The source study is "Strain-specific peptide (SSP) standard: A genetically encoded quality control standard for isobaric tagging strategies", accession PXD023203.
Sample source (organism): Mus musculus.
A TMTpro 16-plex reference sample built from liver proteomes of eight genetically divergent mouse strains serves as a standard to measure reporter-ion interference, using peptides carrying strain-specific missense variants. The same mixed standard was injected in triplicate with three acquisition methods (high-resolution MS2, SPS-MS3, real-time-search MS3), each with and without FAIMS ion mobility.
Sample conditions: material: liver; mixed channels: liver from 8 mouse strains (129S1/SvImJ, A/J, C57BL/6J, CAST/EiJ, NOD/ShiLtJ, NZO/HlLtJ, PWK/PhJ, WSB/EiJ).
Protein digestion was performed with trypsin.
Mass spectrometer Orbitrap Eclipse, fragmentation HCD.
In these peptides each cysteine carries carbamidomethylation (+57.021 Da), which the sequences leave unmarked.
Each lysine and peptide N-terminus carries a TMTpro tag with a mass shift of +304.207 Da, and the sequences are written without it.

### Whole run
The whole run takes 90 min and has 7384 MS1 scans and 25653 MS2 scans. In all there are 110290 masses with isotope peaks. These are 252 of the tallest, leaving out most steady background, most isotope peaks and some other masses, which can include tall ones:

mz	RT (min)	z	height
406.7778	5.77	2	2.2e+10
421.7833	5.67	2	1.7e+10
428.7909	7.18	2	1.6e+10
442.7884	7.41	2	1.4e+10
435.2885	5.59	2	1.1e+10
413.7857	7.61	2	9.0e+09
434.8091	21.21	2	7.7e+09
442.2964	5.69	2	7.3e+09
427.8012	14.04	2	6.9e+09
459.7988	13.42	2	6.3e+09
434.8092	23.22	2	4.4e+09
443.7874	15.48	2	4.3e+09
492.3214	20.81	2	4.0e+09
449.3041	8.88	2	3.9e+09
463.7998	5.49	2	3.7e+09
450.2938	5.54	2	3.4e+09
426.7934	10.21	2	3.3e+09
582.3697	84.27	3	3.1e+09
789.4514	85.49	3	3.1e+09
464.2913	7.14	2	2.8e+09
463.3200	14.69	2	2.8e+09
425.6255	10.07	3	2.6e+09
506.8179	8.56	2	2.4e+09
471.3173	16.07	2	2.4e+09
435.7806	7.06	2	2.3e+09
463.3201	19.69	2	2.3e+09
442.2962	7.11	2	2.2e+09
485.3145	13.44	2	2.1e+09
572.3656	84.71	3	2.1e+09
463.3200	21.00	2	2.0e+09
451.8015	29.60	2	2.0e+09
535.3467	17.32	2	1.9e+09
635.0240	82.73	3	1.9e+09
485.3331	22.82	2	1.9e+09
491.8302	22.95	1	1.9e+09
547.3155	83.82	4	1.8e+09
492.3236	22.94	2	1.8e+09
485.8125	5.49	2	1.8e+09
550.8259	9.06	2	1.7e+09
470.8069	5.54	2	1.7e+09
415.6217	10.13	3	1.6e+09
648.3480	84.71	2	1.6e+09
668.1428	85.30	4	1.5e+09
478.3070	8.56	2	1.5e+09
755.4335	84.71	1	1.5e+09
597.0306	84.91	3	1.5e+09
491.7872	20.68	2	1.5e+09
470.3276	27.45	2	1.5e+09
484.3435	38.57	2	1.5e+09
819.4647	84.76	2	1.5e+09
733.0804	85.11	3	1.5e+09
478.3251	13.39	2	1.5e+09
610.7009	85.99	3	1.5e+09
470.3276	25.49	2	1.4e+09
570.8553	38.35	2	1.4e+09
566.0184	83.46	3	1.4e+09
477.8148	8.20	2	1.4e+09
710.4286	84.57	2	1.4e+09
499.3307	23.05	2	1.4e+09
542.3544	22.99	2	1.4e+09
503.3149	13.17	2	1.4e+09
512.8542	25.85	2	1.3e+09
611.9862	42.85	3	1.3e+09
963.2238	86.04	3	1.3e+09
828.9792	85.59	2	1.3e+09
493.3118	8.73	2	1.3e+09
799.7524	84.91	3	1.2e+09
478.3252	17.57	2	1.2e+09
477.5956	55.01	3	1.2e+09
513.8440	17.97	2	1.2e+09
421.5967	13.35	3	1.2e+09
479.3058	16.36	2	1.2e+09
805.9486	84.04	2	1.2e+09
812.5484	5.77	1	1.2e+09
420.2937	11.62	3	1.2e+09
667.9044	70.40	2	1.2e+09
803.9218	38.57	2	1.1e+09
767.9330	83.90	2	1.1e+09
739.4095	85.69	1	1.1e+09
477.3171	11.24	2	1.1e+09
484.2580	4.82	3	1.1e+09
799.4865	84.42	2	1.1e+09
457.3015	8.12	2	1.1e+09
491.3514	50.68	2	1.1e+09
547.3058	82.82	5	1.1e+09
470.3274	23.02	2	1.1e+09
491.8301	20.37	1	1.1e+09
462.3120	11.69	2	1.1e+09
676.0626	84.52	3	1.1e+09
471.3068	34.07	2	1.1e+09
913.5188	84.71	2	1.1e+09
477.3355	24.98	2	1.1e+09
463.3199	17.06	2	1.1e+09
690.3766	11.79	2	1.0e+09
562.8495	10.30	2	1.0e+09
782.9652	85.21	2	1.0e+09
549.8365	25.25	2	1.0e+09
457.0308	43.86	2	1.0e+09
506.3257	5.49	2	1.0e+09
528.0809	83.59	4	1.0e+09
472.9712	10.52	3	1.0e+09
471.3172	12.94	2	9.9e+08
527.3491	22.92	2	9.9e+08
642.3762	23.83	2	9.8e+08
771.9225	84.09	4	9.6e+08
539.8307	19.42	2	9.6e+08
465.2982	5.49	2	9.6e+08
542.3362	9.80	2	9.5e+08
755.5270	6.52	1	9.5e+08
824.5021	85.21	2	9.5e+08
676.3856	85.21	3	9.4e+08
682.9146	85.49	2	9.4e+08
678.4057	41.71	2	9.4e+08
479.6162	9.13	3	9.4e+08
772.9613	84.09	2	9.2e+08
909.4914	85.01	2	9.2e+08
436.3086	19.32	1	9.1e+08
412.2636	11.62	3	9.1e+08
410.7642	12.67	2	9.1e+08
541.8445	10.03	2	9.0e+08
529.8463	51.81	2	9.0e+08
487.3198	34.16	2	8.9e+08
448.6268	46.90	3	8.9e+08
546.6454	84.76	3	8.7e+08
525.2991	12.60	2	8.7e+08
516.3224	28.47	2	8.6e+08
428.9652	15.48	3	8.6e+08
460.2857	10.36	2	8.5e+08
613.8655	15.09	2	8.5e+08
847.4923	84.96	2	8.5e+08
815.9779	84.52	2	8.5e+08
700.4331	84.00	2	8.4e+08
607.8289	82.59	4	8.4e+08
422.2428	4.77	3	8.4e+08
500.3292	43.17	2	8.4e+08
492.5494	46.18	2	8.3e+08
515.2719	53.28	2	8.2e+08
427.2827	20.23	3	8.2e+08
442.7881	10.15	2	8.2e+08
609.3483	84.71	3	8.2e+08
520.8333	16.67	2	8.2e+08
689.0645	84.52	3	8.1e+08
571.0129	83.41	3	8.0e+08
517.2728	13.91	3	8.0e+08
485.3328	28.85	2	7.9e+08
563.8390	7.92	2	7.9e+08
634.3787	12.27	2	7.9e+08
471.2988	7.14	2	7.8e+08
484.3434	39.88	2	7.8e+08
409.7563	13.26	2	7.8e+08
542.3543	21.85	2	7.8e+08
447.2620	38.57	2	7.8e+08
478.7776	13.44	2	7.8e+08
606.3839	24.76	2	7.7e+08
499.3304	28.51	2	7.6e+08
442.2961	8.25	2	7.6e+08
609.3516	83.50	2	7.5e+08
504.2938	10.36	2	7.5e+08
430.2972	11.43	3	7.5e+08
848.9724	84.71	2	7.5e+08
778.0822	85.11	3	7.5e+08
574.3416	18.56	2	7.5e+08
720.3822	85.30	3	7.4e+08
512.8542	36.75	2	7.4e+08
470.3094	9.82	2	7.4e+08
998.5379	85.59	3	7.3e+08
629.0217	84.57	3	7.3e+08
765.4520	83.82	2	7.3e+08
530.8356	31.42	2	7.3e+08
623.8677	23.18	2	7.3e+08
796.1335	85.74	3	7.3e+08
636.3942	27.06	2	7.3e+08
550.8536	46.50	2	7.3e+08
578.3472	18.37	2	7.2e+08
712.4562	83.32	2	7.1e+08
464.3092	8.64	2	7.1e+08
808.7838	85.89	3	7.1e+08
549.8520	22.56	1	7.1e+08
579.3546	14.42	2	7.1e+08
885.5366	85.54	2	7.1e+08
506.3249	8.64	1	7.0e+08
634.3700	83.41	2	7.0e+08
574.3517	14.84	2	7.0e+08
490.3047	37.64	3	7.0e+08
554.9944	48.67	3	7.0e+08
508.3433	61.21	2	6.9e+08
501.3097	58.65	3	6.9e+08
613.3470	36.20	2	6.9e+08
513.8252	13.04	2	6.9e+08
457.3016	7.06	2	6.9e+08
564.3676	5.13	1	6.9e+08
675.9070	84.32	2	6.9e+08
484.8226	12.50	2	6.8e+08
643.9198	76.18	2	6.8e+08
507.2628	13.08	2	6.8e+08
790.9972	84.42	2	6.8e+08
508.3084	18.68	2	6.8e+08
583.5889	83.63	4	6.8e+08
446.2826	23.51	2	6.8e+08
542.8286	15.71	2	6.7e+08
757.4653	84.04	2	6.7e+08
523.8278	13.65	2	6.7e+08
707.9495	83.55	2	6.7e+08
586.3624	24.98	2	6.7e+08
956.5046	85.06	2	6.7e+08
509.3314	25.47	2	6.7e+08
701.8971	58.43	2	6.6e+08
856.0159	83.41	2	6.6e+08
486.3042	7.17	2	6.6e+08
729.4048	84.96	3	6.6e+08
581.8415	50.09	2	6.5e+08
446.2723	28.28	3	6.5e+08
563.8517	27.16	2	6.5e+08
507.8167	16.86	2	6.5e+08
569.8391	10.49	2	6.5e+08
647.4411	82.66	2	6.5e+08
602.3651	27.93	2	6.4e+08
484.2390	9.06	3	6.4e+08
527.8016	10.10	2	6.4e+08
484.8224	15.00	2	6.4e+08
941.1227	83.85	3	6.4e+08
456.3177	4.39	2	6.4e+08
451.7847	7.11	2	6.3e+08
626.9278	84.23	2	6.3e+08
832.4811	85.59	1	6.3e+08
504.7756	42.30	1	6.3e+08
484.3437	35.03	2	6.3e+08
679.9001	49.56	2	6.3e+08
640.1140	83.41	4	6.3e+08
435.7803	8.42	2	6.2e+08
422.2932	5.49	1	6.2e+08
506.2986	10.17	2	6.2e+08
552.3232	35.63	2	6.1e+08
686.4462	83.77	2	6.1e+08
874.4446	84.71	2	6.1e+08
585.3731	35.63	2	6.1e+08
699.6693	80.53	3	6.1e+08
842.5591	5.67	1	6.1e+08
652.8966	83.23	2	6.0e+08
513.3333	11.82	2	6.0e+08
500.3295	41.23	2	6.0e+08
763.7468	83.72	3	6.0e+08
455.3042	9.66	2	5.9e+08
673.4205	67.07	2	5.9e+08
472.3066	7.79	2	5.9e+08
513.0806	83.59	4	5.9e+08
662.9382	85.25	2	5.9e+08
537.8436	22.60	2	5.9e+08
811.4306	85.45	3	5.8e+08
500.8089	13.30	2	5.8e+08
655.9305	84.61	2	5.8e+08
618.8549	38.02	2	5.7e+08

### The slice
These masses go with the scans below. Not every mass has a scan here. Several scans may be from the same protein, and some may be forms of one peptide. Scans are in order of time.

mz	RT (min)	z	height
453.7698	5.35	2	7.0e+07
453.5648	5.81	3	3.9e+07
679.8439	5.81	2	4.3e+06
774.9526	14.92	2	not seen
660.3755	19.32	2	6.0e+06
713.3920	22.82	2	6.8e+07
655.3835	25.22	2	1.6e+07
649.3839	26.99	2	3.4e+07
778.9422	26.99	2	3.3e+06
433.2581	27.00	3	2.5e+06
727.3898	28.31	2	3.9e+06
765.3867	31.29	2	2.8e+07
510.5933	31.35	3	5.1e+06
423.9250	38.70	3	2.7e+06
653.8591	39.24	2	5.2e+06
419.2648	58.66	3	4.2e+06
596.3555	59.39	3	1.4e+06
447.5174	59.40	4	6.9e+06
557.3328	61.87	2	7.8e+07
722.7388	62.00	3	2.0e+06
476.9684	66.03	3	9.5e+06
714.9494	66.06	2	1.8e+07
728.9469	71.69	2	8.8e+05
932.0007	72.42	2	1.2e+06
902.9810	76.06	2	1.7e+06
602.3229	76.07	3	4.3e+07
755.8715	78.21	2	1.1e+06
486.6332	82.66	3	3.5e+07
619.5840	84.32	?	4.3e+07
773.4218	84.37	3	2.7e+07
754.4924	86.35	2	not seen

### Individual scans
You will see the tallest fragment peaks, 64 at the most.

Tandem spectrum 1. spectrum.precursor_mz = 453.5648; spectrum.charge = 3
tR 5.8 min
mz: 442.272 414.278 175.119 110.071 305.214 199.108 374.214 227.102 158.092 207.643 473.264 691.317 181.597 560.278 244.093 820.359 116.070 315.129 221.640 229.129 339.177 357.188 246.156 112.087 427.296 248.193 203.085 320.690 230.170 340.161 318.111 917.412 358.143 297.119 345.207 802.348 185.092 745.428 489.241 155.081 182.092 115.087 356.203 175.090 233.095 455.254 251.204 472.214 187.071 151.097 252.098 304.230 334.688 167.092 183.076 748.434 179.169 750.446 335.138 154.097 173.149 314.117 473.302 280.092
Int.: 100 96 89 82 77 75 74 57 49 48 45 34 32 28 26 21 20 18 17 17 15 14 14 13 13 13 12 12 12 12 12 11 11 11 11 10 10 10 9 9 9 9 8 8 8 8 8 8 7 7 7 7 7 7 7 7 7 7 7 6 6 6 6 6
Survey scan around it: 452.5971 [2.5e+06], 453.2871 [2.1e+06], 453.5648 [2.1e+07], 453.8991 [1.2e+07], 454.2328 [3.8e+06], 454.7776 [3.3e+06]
Ions assigned: y1 +R at 175.12 | y2 +A at 246.16 | y3 +Q at 374.21 | y4 +D at 489.24 | y5 +A at 560.28 | y6 +M at 691.32 | y7 +E at 820.36 | y8 +P at 917.41 | b1 +H at 442.27 | b1^2 at 221.64 | b3^2 +PE at 334.69 | y1-NH3 at 158.09 | y2-NH3 at 229.13 | y3-H2O at 356.20 | y3-NH3 at 357.19 | y4-NH3 at 472.21 | y7-H2O at 802.35 | a1 at 414.28 | int. MA-CO at 175.09 | int. AD at 187.07 | int. PE-CO at 199.11 | int. MA at 203.09 | int. PE at 227.10 | int. DQ at 244.09 | int. ADQ at 315.13 | int. MAD at 318.11 | int. PEM at 358.14 | immonium H at 110.07 | immonium R-NH3 at 112.09 | intact tag at 305.21
Top hit: HPEMADQAR (high)
Protein: Cytochrome P450 2D10 (Cyp2d10, P24456) (or a close relative)

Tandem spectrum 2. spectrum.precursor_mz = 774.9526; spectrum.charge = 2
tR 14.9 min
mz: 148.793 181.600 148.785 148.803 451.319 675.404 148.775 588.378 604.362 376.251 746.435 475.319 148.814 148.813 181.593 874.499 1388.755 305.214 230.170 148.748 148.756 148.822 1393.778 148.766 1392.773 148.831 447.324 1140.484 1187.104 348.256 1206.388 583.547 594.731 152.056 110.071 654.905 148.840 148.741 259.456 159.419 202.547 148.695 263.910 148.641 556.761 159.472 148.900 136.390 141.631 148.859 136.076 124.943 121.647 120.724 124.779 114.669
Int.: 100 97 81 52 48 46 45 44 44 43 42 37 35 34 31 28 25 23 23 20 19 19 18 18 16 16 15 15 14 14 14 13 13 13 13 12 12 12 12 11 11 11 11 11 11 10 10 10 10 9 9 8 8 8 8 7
Ions assigned: y1 +K at 451.32 | y2 +H at 588.38 | b1 +A at 376.25 | b2 +V at 475.32 | b3 +E at 604.36 | b4 +A at 675.40 | b5 +A at 746.44 | b6 +Q at 874.50 | a1 at 348.26 | a2 at 447.32 | immonium H at 110.07 | intact tag at 305.21
Top hit: AVEAAQSHK (high)
Protein: Alanine aminotransferase 2 (Gpt2, Q8BGT5)

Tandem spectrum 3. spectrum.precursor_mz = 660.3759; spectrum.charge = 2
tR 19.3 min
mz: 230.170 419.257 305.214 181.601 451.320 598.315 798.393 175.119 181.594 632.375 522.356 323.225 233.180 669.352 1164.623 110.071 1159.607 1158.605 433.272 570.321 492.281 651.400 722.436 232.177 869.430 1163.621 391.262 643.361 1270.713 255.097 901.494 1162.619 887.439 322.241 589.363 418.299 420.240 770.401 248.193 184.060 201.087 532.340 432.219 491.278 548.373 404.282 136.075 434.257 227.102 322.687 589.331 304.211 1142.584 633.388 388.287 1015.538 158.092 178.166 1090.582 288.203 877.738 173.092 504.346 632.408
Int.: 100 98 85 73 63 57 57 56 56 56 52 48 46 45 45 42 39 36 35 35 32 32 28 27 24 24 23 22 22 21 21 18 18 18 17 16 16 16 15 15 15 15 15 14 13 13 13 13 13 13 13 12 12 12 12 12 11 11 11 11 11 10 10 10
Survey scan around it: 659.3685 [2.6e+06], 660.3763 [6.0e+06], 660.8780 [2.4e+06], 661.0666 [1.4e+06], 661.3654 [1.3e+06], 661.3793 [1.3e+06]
Ions assigned: y1 +K at 451.32 | y2 +A at 522.36 | y3 +E at 651.40 | y5 +LD[Cation:Na] at 901.49 | b2 +GG at 419.26 | b3 +L at 532.34 | b4 +D[Cation:Na] at 669.35 | b5 +E at 798.39 | b6 +A at 869.43 | y3-H2O at 633.39 | y4-H2O at 770.40 | a2 at 391.26 | a3 at 504.35 | intact tag at 305.21
Top hit: GGLDEAK with a sodium ion in place of a proton (+21.982 Da); the site is not settled (fairly high)
Protein: Tetratricopeptide repeat protein 39C (Ttc39c, Q8VE09)

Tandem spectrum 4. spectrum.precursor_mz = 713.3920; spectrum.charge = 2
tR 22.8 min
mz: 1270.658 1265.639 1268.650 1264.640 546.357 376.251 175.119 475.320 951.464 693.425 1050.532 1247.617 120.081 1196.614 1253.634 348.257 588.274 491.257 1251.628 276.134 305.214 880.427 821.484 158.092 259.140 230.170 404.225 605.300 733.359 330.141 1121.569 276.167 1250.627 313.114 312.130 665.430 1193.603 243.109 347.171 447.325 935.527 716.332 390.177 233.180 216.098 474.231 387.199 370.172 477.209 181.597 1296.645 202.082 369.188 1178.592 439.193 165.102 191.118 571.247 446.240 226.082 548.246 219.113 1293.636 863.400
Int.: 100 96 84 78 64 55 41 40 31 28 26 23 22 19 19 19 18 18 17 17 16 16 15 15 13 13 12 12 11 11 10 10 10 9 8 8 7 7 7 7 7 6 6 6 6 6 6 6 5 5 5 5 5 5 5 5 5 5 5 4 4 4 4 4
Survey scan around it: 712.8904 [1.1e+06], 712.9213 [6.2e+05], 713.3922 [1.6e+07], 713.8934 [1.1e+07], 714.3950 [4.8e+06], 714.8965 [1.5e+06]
Ions assigned: y1 +R at 175.12 | y2 +T at 276.17 | y3 +Q at 404.23 | y4 +S at 491.26 | y5 +N at 605.30 | y6 +Q at 733.36 | y7 +F at 880.43 | y8 +A at 951.46 | y9 +V at 1050.53 | b1 +A at 376.25 | b2 +V at 475.32 | b3 +A at 546.36 | b4 +F at 693.43 | b5 +Q at 821.48 | b6 +N at 935.53 | y1-NH3 at 158.09 | y2-NH3 at 259.14 | y3-NH3 at 387.20 | y4-NH3 at 474.23 | y5-NH3 at 588.27 | y6-NH3 at 716.33 | y7-NH3 at 863.40 | a1 at 348.26 | a2 at 447.33 | a4 at 665.43 | int. AF-CO at 191.12 | int. NS at 202.08 | int. SQ at 216.10 | int. AF at 219.11 | int. QN at 243.11 | int. FQ at 276.13 | int. QNS-H2O at 312.13 | int. QNS at 330.14 | int. AFQ at 347.17 | int. FQN at 390.18 | int. VAFQ at 446.24 | int. FQNS at 477.21 | immonium F at 120.08 | intact tag at 305.21
Top hit: AVAFQNSQTR (high)
Protein: Cytochrome b-c1 complex subunit 2, mitochondrial (Uqcrc2, Q9DB77)

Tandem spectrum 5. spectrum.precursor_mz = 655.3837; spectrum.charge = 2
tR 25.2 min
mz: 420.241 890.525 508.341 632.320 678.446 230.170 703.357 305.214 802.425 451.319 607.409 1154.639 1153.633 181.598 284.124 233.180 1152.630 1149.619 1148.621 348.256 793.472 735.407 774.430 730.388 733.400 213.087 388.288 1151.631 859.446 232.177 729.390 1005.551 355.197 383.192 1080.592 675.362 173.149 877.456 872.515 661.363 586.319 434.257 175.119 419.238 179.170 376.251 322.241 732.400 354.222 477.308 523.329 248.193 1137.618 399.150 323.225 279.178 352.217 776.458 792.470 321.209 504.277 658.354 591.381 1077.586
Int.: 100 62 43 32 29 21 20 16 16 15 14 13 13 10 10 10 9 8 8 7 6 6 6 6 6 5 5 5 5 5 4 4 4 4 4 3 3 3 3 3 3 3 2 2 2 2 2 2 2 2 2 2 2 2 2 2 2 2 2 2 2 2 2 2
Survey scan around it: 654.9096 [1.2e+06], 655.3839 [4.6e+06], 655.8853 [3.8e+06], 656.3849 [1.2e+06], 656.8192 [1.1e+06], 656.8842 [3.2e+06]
Ions assigned: y1 +K at 451.32 | y2 +G at 508.34 | y3 +V at 607.41 | y4 +A at 678.45 | y5 +D at 793.47 | y6 +P at 890.53 | b1 +D at 420.24 | b3 +PD at 632.32 | b4 +A at 703.36 | b5 +V at 802.43 | b6 +G at 859.45 | y6-H2O at 872.52 | a4 at 675.36 | a5 at 774.43 | int. PD at 213.09 | int. PDA at 284.12 | int. PDAV at 383.19 | intact tag at 305.21
Top hit: DPDAVGK (high)
Protein: NADH dehydrogenase [ubiquinone] 1 alpha subcomplex subunit 9, mitochondrial (Ndufa9, Q9DC69)

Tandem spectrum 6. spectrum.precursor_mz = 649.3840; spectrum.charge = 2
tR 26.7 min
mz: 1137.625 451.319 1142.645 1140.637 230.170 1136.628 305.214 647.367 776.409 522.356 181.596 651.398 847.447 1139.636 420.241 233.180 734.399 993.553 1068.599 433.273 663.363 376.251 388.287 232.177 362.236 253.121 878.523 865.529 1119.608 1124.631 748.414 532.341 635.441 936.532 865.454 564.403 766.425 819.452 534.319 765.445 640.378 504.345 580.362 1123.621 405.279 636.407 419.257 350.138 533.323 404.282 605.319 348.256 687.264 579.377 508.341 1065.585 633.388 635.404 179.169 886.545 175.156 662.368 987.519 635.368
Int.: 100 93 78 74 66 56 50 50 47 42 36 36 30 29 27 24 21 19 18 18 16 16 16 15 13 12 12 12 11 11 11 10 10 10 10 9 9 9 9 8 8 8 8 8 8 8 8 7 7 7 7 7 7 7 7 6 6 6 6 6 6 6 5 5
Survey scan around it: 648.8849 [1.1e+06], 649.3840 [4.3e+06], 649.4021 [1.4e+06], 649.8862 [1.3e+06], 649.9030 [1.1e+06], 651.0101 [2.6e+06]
Compared with scan 3, this peptide measures about 21.98 Da lighter. The peaks in common include that scan's b2, b3, y1, y2 and y3. Shifted by that mass: that scan's b4 to 647.37, b5 to 776.41, b6 to 847.45.
Ions assigned: y1 +K at 451.32 | y2 +A at 522.36 | y3 +E at 651.40 | y4 +D at 766.43 | y6 +GL at 936.53 | b1 +G at 362.24 | b2 +G at 419.26 | b3 +L at 532.34 | b4 +D at 647.37 | b5 +E at 776.41 | b6 +A at 847.45 | y3-H2O at 633.39 | y4-H2O at 748.41 | a3 at 504.35 | a6 at 819.45 | precursor-H2O^2 at 640.38 | intact tag at 305.21
Top hit: GGLDEAK (high)
Protein: Tetratricopeptide repeat protein 39C (Ttc39c, Q8VE09)

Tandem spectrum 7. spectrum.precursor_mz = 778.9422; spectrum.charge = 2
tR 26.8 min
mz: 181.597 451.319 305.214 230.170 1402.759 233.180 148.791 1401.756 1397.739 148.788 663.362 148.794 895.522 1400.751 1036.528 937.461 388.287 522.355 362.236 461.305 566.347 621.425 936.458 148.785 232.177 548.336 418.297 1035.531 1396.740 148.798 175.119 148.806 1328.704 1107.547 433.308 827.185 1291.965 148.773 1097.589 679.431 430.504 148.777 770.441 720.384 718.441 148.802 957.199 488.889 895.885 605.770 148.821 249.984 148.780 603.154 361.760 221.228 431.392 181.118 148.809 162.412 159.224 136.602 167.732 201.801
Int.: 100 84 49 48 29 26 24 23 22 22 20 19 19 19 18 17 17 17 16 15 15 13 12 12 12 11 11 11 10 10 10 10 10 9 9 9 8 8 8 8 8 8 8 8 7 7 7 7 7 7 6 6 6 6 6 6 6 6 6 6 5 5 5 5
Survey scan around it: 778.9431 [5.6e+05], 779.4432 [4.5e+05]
Ions assigned: y1 +K at 451.32 | y2 +A at 522.36 | y3 +V at 621.43 | b1 +G at 362.24 | b2 +V at 461.31 | b3 +S at 548.34 | b4 +D at 663.36 | b5 +G at 720.38 | b7 +SE at 936.46 | b8 +V at 1035.53 | a2 at 433.31 | intact tag at 305.21
Top hit: GVSDGSEVAK (high)
Protein: Adenosine 5'-monophosphoramidase HINT2 (Hint2, Q9D0S9)

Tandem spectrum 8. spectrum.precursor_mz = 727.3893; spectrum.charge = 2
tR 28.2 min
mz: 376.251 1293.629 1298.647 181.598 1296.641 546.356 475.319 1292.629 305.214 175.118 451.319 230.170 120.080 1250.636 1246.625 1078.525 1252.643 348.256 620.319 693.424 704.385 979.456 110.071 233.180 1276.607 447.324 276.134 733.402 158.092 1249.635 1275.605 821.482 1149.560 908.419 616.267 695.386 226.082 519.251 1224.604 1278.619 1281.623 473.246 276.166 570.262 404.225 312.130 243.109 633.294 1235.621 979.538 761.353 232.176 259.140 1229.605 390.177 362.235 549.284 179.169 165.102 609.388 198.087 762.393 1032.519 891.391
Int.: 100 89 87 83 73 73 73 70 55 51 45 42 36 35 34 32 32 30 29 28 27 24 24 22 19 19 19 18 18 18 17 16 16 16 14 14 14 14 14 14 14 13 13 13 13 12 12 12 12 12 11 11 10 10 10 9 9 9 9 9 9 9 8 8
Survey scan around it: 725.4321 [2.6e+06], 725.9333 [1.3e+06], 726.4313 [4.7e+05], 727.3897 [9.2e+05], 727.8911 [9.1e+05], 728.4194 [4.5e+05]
Compared with scan 4, the neutral mass is about 27.99 Da heavier. Recurring here: that scan's b1, b2, b3, b4, b5, y1, y2 and y3. Shifted by that mass: scan 4's y4 to 519.25, y5 to 633.29, y6 to 761.35, y7 to 908.42, y8 to 979.46.
Ions assigned: y1 +R at 175.12 | y2 +T at 276.17 | y3 +Q at 404.23 | y4 +S[Formyl] at 519.25 | y5 +N at 633.29 | y6 +Q at 761.35 | y7 +F at 908.42 | y8 +A at 979.46 | y9 +V at 1078.53 | b1 +A at 376.25 | b2 +V at 475.32 | b3 +A at 546.36 | b4 +F at 693.42 | b5 +Q at 821.48 | y1-NH3 at 158.09 | y2-NH3 at 259.14 | y5-NH3 at 616.27 | y7-NH3 at 891.39 | a1 at 348.26 | a2 at 447.32 | int. FQN at 390.18 | immonium F at 120.08 | intact tag at 305.21
Top hit: AVAFQNS[Formyl]QTR (fairly high)
Protein: Cytochrome b-c1 complex subunit 2, mitochondrial (Uqcrc2, Q9DB77)

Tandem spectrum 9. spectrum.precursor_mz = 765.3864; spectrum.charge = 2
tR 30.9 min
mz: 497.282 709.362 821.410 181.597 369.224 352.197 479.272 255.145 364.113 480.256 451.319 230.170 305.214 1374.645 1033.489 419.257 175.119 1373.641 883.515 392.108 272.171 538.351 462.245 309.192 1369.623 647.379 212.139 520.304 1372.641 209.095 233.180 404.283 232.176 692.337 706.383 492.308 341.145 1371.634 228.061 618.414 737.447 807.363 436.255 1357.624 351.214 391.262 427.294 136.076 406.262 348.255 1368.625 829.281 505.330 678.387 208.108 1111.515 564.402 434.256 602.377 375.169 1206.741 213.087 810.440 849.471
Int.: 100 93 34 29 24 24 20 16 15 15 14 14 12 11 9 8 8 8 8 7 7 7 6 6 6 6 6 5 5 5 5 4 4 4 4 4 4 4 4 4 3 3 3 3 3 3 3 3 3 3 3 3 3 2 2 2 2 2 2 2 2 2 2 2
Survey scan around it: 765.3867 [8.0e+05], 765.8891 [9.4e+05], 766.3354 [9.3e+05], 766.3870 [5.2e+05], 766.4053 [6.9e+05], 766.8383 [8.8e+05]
Ions assigned: y1 +R at 175.12 | y2 +P at 272.17 | y3 +P at 369.22 | y4 +Q at 497.28 | y6 +PD at 709.36 | y9 +TWD at 1111.52 | b1 +N at 419.26 | b2 +T at 520.30 | b3 +W at 706.38 | b4 +D at 821.41 | b6 +PD at 1033.49 | y2-NH3 at 255.15 | y3-H2O at 351.21 | y3-NH3 at 352.20 | y4-H2O at 479.27 | y4-NH3 at 480.26 | y6-NH3 at 692.34 | y7-NH3 at 807.36 | a1 at 391.26 | a2 at 492.31 | a3 at 678.39 | int. DP at 213.09 | int. PDQ at 341.15 | intact tag at 305.21
Top hit: NTWDPDQPPR (high)
Protein: Cytochrome P450 2D10 (Cyp2d10, P24456)

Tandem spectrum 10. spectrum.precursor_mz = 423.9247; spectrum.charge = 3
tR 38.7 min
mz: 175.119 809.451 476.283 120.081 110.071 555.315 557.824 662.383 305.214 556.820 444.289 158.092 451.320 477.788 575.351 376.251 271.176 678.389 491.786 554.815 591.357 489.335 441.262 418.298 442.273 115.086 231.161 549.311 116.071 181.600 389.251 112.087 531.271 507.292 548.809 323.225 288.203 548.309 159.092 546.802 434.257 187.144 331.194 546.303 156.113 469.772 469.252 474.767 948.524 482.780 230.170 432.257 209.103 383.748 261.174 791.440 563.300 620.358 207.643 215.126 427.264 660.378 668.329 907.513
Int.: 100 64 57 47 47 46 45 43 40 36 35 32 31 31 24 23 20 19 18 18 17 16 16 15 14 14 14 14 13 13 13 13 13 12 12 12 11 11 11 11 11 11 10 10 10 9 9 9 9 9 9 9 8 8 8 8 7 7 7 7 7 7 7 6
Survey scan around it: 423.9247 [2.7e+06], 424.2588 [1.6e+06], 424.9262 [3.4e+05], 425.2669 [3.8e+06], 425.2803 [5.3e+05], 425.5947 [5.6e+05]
Ions assigned: y1 +R at 175.12 | y2 +L at 288.20 | y3 +T at 389.25 | y4 +S at 476.28 | y5 +V at 575.35 | y6 +S at 662.38 | y7 +F at 809.45 | b1^2 +R at 231.16 | b5^2 at 441.26 | b6^2 +T at 491.79 | y1-NH3 at 158.09 | y2-NH3 at 271.18 | y7-H2O at 791.44 | b2-NH3 at 591.36 | b3-NH3 at 678.39 | b5-H2O^2 at 432.26 | b6-H2O^2 at 482.78 | immonium R-NH3 at 112.09 | immonium F at 120.08 | intact tag at 305.21
Top hit: RFSVSTLR (high)
Protein: Cytochrome P450 2D10 (Cyp2d10, P24456) (or a close relative)

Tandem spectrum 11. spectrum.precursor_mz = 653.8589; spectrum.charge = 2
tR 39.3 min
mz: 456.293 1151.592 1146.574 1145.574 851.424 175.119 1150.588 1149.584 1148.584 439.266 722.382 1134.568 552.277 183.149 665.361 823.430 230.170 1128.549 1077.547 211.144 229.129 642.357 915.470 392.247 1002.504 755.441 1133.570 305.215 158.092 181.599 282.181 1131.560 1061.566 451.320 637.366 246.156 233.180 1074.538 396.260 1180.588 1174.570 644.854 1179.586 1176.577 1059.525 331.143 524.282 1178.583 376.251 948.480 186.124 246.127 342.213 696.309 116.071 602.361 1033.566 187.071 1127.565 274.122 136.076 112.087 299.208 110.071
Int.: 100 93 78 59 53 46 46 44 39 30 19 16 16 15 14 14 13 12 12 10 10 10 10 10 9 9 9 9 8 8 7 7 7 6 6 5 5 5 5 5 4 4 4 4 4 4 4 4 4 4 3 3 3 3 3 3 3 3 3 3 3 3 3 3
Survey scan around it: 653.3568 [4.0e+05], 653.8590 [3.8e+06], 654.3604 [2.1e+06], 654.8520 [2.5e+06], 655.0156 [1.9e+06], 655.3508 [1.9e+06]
Ions assigned: y1 +R at 175.12 | y2 +A at 246.16 | y4 +PL at 456.29 | y6 +GE at 642.36 | y7 +L at 755.44 | y8 +C at 915.47 | b1 +S at 392.25 | b2 +C at 552.28 | b3 +L at 665.36 | b4 +G at 722.38 | b5 +E at 851.42 | b6 +P at 948.48 | b7 +L at 1061.57 | y1-NH3 at 158.09 | y2-NH3 at 229.13 | y3-NH3 at 342.21 | y4-NH3 at 439.27 | a2 at 524.28 | a3 at 637.37 | a5 at 823.43 | a7 at 1033.57 | precursor-H2O^2 at 644.85 | int. PLA at 282.18 | int. CLG at 331.14 | immonium R-NH3 at 112.09 | intact tag at 305.22
Top hit: SCLGEPLAR (high)
Protein: Cytochrome P450 2D10 (Cyp2d10, P24456) (or a close relative)

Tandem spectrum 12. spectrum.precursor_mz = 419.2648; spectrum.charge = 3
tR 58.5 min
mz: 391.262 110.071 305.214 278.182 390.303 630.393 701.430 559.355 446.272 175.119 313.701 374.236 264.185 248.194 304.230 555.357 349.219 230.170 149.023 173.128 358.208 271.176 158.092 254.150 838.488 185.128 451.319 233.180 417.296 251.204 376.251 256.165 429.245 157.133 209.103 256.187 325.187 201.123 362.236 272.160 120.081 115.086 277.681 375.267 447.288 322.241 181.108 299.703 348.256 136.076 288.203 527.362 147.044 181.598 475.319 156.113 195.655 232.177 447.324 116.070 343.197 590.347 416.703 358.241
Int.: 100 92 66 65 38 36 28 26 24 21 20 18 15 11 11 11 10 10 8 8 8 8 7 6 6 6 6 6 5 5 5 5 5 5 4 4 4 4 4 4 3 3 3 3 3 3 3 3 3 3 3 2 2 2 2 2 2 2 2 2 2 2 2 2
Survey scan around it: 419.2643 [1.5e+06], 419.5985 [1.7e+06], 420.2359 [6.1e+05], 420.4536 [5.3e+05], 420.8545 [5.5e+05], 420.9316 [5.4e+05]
Ions assigned: y1 +R at 175.12 | y2 +L at 288.20 | y4 +AS at 446.27 | y5 +L at 559.36 | y6 +A at 630.39 | y7 +A at 701.43 | y8 +H at 838.49 | b2 +IH at 555.36 | b2^2 at 278.18 | b3^2 +A at 313.70 | b4^2 +A at 349.22 | y1-NH3 at 158.09 | y2-NH3 at 271.18 | y3-NH3 at 358.21 | y4-NH3 at 429.25 | a1 at 390.30 | a2 at 527.36 | int. AL-CO at 157.13 | int. SL-CO at 173.13 | int. HA-CO at 181.11 | int. AL at 185.13 | int. SL at 201.12 | int. HA at 209.10 | int. LAS-H2O at 254.15 | int. AAL at 256.17 | int. LAS at 272.16 | int. ALAS at 343.20 | immonium H at 110.07 | intact tag at 305.21
Top hit: IHAALASLR (high)
Protein: Tetratricopeptide repeat protein 39C (Ttc39c, Q8VE09)

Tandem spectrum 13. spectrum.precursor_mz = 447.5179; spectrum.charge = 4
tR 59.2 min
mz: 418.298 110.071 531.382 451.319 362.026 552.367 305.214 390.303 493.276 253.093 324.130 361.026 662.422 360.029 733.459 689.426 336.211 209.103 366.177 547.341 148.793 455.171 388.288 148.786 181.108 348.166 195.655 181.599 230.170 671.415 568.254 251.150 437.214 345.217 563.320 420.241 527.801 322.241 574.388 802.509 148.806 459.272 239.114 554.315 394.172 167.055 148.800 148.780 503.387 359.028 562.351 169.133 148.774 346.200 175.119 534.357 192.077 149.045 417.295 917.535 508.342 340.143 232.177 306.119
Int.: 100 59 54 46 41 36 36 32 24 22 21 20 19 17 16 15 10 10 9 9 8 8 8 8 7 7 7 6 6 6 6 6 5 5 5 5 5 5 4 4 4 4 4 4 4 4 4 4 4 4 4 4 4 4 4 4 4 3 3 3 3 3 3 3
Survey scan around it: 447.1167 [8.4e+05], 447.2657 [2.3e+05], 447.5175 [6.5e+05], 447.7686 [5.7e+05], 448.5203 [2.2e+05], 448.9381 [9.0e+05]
Ions assigned: y1 +K at 451.32 | y2 +T at 552.37 | y3 +H at 689.43 | y3^2 at 345.22 | y4 +I at 802.51 | y5 +D at 917.54 | y5^2 at 459.27 | y6^2 +H at 527.80 | y7^2 +A at 563.32 | b1 +I at 418.30 | b2 +L at 531.38 | b3 +M at 662.42 | b4 +A at 733.46 | b6^2 +HD at 493.28 | y2-H2O at 534.36 | y3-H2O at 671.42 | y3-H2O^2 at 336.21 | y7-H2O^2 at 554.32 | a1 at 390.30 | a2 at 503.39 | int. AH-CO at 181.11 | int. AH at 209.10 | int. HT at 239.11 | int. IH at 251.15 | int. HD at 253.09 | int. AHD at 324.13 | int. MAH at 340.14 | int. HDI at 366.18 | int. AHDI at 437.21 | int. MAHD at 455.17 | immonium H at 110.07 | intact tag at 305.21
Top hit: ILMAHDIHTK (high)
Protein: N-acetyltaurine hydrolase (Pter, Q60866)

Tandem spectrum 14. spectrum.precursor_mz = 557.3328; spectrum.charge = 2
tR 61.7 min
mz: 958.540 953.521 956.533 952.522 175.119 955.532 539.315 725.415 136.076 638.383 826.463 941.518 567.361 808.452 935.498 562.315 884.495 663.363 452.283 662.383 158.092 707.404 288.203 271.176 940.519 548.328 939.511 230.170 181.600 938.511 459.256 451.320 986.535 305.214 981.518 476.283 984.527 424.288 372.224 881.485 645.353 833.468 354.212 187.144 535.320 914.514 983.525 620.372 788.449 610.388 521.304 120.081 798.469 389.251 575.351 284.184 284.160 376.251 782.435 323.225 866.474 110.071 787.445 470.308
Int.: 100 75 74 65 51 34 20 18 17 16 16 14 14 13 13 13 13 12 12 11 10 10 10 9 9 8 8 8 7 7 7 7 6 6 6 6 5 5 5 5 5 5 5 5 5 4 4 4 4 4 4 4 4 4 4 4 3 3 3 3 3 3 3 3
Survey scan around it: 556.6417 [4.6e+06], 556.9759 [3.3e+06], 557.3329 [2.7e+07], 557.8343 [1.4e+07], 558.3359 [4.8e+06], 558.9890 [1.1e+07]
Compared with scan 10, the neutral mass is about 156.10 Da lighter. The peaks in common include that scan's y1, y2, y3, y4, y5 and y6.
Ions assigned: y1 +R at 175.12 | y2 +L at 288.20 | y3 +T at 389.25 | y4 +S at 476.28 | y5 +V at 575.35 | y6 +S at 662.38 | b1 +F at 452.28 | b2 +S at 539.32 | b3 +V at 638.38 | b4 +S at 725.42 | b5 +T at 826.46 | y1-NH3 at 158.09 | y2-NH3 at 271.18 | y3-NH3 at 372.22 | y4-NH3 at 459.26 | y6-NH3 at 645.35 | b2-H2O at 521.30 | b3-H2O at 620.37 | b4-H2O at 707.40 | b5-H2O at 808.45 | a1 at 424.29 | a3 at 610.39 | a5 at 798.47 | precursor-H2O^2 at 548.33 | immonium F at 120.08 | intact tag at 305.21
Top hit: FSVSTLR (high)
Protein: Cytochrome P450 2D10 (Cyp2d10, P24456) (or a close relative)

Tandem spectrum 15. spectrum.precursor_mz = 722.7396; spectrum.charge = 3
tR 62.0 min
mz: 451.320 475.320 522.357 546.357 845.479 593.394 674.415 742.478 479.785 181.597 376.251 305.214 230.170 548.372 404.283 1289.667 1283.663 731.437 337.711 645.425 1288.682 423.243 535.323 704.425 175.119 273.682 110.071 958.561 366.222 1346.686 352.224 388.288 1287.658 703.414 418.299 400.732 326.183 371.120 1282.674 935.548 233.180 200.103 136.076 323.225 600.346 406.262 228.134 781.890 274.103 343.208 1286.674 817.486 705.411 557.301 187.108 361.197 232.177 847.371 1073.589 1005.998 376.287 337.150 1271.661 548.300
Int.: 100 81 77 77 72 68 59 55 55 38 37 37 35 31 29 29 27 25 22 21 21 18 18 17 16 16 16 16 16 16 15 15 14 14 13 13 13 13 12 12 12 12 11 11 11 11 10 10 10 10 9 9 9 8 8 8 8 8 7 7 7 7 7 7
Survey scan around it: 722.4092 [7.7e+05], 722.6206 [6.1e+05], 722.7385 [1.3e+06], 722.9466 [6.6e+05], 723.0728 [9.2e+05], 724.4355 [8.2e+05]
Ions assigned: y1 +K at 451.32 | y2 +A at 522.36 | y3 +A at 593.39 | y6 +DVQ at 935.55 | b1 +A at 376.25 | b2 +V at 475.32 | b3 +A at 546.36 | b4 +Q at 674.42 | b5 +G at 731.44 | b6 +N at 845.48 | b7 +L at 958.56 | b8 +S[Formyl] at 1073.59 | b11 +SAD at 1346.69 | y4-NH3 at 704.43 | a6 at 817.49 | int. AQ at 200.10 | int. NL at 228.13 | int. S[Formyl]SA at 274.10 | intact tag at 305.21
Top hit: AVAQGNLS[Formyl]SADVQAAK (fairly high); or AVAQGNLSS[Formyl]ADVQAAK (very low)
The site of the modification is ambiguous.
Protein: Cytochrome b-c1 complex subunit 2, mitochondrial (Uqcrc2, Q9DB77)

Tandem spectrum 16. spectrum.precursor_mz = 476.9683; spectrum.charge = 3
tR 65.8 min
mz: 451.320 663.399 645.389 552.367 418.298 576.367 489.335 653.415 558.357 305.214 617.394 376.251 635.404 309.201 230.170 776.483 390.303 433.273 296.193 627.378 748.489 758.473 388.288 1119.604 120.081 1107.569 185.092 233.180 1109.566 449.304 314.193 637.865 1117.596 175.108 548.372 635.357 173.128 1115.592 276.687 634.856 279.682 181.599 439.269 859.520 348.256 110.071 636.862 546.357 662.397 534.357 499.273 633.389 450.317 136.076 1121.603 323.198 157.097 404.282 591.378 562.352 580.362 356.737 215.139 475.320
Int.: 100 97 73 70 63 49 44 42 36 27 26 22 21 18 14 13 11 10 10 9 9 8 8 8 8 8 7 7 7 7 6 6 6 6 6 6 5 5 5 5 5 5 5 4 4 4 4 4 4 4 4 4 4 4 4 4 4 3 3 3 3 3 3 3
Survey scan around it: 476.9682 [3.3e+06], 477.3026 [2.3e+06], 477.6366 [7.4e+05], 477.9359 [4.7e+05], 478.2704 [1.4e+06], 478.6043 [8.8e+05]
Ions assigned: y1 +K at 451.32 | y2 +T at 552.37 | y2^2 at 276.69 | y3 +T at 653.42 | y6^3 +SSL at 314.19 | b1 +L at 418.30 | b2 +A at 489.34 | b3 +S at 576.37 | b4 +S at 663.40 | b5 +L at 776.48 | y2-H2O at 534.36 | y3-H2O at 635.40 | y4-H2O at 748.49 | b3-H2O at 558.36 | b4-H2O at 645.39 | b5-H2O at 758.47 | b6-H2O at 859.52 | a1 at 390.30 | a3 at 548.37 | int. LT at 215.14 | intact tag at 305.21
Top hit: LASSLTTK (high)
Protein: Cytochrome b-c1 complex subunit 2, mitochondrial (Uqcrc2, Q9DB77)

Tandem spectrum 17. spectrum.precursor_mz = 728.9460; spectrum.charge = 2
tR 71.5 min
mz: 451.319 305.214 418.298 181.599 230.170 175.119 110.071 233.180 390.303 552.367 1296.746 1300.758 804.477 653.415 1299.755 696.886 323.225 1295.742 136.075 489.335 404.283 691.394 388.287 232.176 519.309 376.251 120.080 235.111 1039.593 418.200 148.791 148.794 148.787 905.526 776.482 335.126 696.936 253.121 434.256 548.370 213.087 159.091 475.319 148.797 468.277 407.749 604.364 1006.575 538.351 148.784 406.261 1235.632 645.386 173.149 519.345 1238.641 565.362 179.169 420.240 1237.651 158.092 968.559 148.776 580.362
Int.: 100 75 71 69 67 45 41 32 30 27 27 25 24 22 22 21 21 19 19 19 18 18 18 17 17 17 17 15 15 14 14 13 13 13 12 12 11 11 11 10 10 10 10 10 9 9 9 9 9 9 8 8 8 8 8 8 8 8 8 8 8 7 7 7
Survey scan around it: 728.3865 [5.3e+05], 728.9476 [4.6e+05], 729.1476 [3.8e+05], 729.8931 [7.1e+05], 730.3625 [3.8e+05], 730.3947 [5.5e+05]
Relative to scan 16, this peptide measures about 27.99 Da heavier. The peaks in common include that scan's b1, b2, y1, y2 and y3. Moved by the same mass: that scan's b3 to 604.36, b4 to 691.39, b5 to 804.48.
Ions assigned: y1 +K at 451.32 | y2 +T at 552.37 | y3 +T at 653.42 | y6 +S[Formyl]SL at 968.56 | y7 +A at 1039.59 | b1 +L at 418.30 | b2 +A at 489.34 | b3 +S[Formyl] at 604.36 | b4 +S at 691.39 | b5 +L at 804.48 | b6 +T at 905.53 | b7 +T at 1006.58 | a1 at 390.30 | a5 at 776.48 | intact tag at 305.21
Top hit: LAS[Formyl]SLTTK (fairly high); or LASS[Formyl]LTTK (very low)
The site of the modification is ambiguous.
Protein: Cytochrome b-c1 complex subunit 2, mitochondrial (Uqcrc2, Q9DB77)

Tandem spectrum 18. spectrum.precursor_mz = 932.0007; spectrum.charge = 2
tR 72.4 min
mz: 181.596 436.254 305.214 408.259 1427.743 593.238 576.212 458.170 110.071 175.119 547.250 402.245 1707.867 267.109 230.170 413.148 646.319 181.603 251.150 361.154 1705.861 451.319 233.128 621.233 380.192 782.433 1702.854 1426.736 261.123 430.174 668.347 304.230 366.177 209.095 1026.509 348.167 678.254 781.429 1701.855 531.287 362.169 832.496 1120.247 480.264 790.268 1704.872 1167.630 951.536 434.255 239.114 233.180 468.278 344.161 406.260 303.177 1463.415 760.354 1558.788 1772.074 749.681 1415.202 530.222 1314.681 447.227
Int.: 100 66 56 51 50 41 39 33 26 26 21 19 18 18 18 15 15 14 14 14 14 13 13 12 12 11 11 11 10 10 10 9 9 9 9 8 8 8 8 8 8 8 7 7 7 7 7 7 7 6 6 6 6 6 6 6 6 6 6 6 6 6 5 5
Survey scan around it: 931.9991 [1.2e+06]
Ions assigned: y1 +R at 175.12 | y2 +Q at 303.18 | y3 +V at 402.25 | y4 +E at 531.29 | y5 +H at 668.35 | y6 +I at 781.43 | y8 +AV at 951.54 | y12 at 1426.74 | b1 +M at 436.25 | b9-NH3 at 1314.68 | a1 at 408.26 | int. PYT-H2O at 344.16 | int. HEV-H2O at 348.17 | int. PYT at 362.17 | int. HEV at 366.18 | int. IHE at 380.19 | int. PYTNA at 547.25 | int. PYTNAV at 646.32 | immonium H at 110.07 | intact tag at 305.21 | y6 isotope at 782.43 | y12 isotope at 1427.74
Top hit: MPYTNAVIHEVQR via the M+1 peak (high)
Protein: Cytochrome P450 2D10 (Cyp2d10, P24456) (or a close relative)

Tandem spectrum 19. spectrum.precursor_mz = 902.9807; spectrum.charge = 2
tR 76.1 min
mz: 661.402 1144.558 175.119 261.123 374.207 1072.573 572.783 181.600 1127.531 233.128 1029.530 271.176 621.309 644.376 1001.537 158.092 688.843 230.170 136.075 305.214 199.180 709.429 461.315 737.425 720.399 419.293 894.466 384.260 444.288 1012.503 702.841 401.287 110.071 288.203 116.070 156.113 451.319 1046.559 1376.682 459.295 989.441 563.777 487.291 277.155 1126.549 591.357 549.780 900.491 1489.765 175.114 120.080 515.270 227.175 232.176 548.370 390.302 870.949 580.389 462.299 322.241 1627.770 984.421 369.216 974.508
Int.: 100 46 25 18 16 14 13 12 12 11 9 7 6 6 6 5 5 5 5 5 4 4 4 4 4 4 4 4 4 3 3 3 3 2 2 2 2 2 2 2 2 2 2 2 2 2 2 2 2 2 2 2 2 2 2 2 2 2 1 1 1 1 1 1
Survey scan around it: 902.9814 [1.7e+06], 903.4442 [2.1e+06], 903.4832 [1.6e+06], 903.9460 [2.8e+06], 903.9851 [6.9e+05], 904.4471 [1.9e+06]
Ions assigned: y1 +R at 175.12 | y2 +I at 288.20 | y3 +L at 401.29 | y5 +PY at 661.40 | b1 +R at 461.32 | b3 +FE at 737.43 | b4 +Y at 900.49 | b5 +E at 1029.53 | b5^2 at 515.27 | b6 +D at 1144.56 | b6^2 at 572.78 | b7^2 +P at 621.31 | b8^2 +Y at 702.84 | y1-NH3 at 158.09 | y2-NH3 at 271.18 | y3-NH3 at 384.26 | y5-NH3 at 644.38 | b2-NH3 at 591.36 | b3-NH3 at 720.40 | b5-NH3 at 1012.50 | b6-H2O at 1126.55 | b6-NH3 at 1127.53 | b6-H2O^2 at 563.78 | a2 at 580.39 | a3 at 709.43 | a5 at 1001.54 | precursor-NH3^2 at 894.47 | int. LI-CO at 199.18 | int. LI at 227.18 | int. PY-CO at 233.13 | int. PY at 261.12 | int. YL at 277.16 | int. PYL at 374.21 | int. PYLI at 487.29 | immonium F at 120.08 | immonium Y at 136.08 | intact tag at 305.21
Top hit: RFEYEDPYLIR (high)
Protein: Cytochrome P450 2D10 (Cyp2d10, P24456) (or a close relative)

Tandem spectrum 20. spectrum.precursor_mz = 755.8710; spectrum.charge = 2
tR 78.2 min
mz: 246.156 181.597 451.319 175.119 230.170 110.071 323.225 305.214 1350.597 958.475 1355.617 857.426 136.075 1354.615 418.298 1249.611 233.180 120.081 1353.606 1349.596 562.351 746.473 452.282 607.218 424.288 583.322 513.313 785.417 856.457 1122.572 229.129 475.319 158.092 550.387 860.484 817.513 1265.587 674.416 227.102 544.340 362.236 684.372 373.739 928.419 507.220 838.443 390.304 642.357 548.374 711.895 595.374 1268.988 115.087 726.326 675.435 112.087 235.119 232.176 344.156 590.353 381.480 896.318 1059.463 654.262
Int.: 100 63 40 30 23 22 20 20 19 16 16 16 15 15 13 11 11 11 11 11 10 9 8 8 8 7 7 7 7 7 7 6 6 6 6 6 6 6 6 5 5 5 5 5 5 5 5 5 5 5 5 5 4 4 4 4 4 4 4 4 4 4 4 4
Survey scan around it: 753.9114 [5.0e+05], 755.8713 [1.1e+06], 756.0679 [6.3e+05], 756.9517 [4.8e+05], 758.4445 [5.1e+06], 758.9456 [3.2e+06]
Ions assigned: y1 +R at 175.12 | y2 +A at 246.16 | y6 at 726.33 | y8 +TT at 928.42 | y9 +M at 1059.46 | b1 +F at 452.28 | b2 +M at 583.32 | b3 +T at 684.37 | b4 +T at 785.42 | b5 +A at 856.46 | b8 +MYD at 1265.59 | y1-NH3 at 158.09 | y2-NH3 at 229.13 | y3-NH3 at 344.16 | y4-NH3 at 507.22 | b5-H2O at 838.44 | a1 at 424.29 | immonium R-NH3 at 112.09 | immonium F at 120.08 | immonium Y at 136.08 | intact tag at 305.21
Top hit: FMTTAMYDAR (high)
Protein: Regulator of nonsense transcripts 1 (Upf1, Q9EPU0)

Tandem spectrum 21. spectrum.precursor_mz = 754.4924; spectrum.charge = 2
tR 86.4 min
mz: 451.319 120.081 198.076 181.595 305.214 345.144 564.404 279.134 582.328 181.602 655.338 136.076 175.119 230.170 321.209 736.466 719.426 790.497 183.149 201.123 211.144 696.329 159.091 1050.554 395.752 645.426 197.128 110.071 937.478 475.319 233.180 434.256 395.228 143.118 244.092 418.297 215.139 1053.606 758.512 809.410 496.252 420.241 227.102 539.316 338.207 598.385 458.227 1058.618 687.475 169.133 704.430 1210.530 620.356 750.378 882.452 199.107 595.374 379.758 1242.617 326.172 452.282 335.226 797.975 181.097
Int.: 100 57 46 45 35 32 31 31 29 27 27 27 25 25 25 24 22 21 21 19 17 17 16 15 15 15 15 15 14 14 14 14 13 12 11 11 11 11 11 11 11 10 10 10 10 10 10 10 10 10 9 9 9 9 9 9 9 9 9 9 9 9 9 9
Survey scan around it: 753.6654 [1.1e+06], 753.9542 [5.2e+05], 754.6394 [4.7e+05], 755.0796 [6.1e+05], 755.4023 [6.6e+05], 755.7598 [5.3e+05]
Ions assigned: nothing assigned
Top hit: unassigned

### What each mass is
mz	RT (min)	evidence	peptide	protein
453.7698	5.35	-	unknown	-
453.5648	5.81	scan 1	HPEMADQAR	Cyp2d10 (or a close relative)
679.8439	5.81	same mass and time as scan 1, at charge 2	HPEMADQAR	Cyp2d10 (or a close relative)
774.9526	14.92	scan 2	AVEAAQSHK	Gpt2
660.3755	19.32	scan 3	GGLDEAK + a sodium ion in place of a proton (+21.982 Da) (site open)	Ttc39c
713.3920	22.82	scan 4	AVAFQNSQTR	Uqcrc2
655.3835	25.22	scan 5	DPDAVGK	Ndufa9
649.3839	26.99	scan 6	GGLDEAK	Ttc39c
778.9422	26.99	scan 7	GVSDGSEVAK	Hint2
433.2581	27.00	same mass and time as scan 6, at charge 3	GGLDEAK	Ttc39c
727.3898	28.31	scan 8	AVAFQNS[Formyl]QTR	Uqcrc2
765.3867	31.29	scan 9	NTWDPDQPPR	Cyp2d10
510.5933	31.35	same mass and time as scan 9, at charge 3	NTWDPDQPPR	Cyp2d10
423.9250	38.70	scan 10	RFSVSTLR	Cyp2d10 (or a close relative)
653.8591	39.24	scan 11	SCLGEPLAR	Cyp2d10 (or a close relative)
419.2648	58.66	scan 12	IHAALASLR	Ttc39c
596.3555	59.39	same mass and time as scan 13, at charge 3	ILMAHDIHTK	Pter
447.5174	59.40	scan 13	ILMAHDIHTK	Pter
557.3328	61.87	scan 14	FSVSTLR	Cyp2d10 (or a close relative)
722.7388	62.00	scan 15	AVAQGNLS[Formyl]SADVQAAK (site uncertain)	Uqcrc2
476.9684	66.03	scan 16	LASSLTTK	Uqcrc2
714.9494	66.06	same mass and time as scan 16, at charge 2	LASSLTTK	Uqcrc2
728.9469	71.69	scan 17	LAS[Formyl]SLTTK (site uncertain)	Uqcrc2
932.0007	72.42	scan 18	MPYTNAVIHEVQR via the M+1 peak	Cyp2d10 (or a close relative)
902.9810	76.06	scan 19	RFEYEDPYLIR	Cyp2d10 (or a close relative)
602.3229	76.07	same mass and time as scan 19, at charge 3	RFEYEDPYLIR	Cyp2d10 (or a close relative)
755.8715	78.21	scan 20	FMTTAMYDAR	Upf1
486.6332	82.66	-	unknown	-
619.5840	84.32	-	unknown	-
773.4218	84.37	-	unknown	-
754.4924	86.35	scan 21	unknown	-

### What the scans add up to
- Scans 1, 9, 10, 11, 14, 18 and 19: 7 peptides of Cytochrome P450 2D10 (Cyp2d10, P24456). These scans cover residues 136-143, 197-207, 263-272, 347-368 and 445-453 of its 504 residues. 6 of the peptides could also come from a close relative.
- Scans 3, 6 and 12: 2 peptides of Tetratricopeptide repeat protein 39C (Ttc39c, Q8VE09). These scans cover residues 292-298 and 567-575 of its 580 residues.
- Scans 4, 8, 15, 16 and 17: 3 peptides of Cytochrome b-c1 complex subunit 2, mitochondrial (Uqcrc2, Q9DB77). These scans cover residues 85-92, 163-172 and 360-375 of its 453 residues.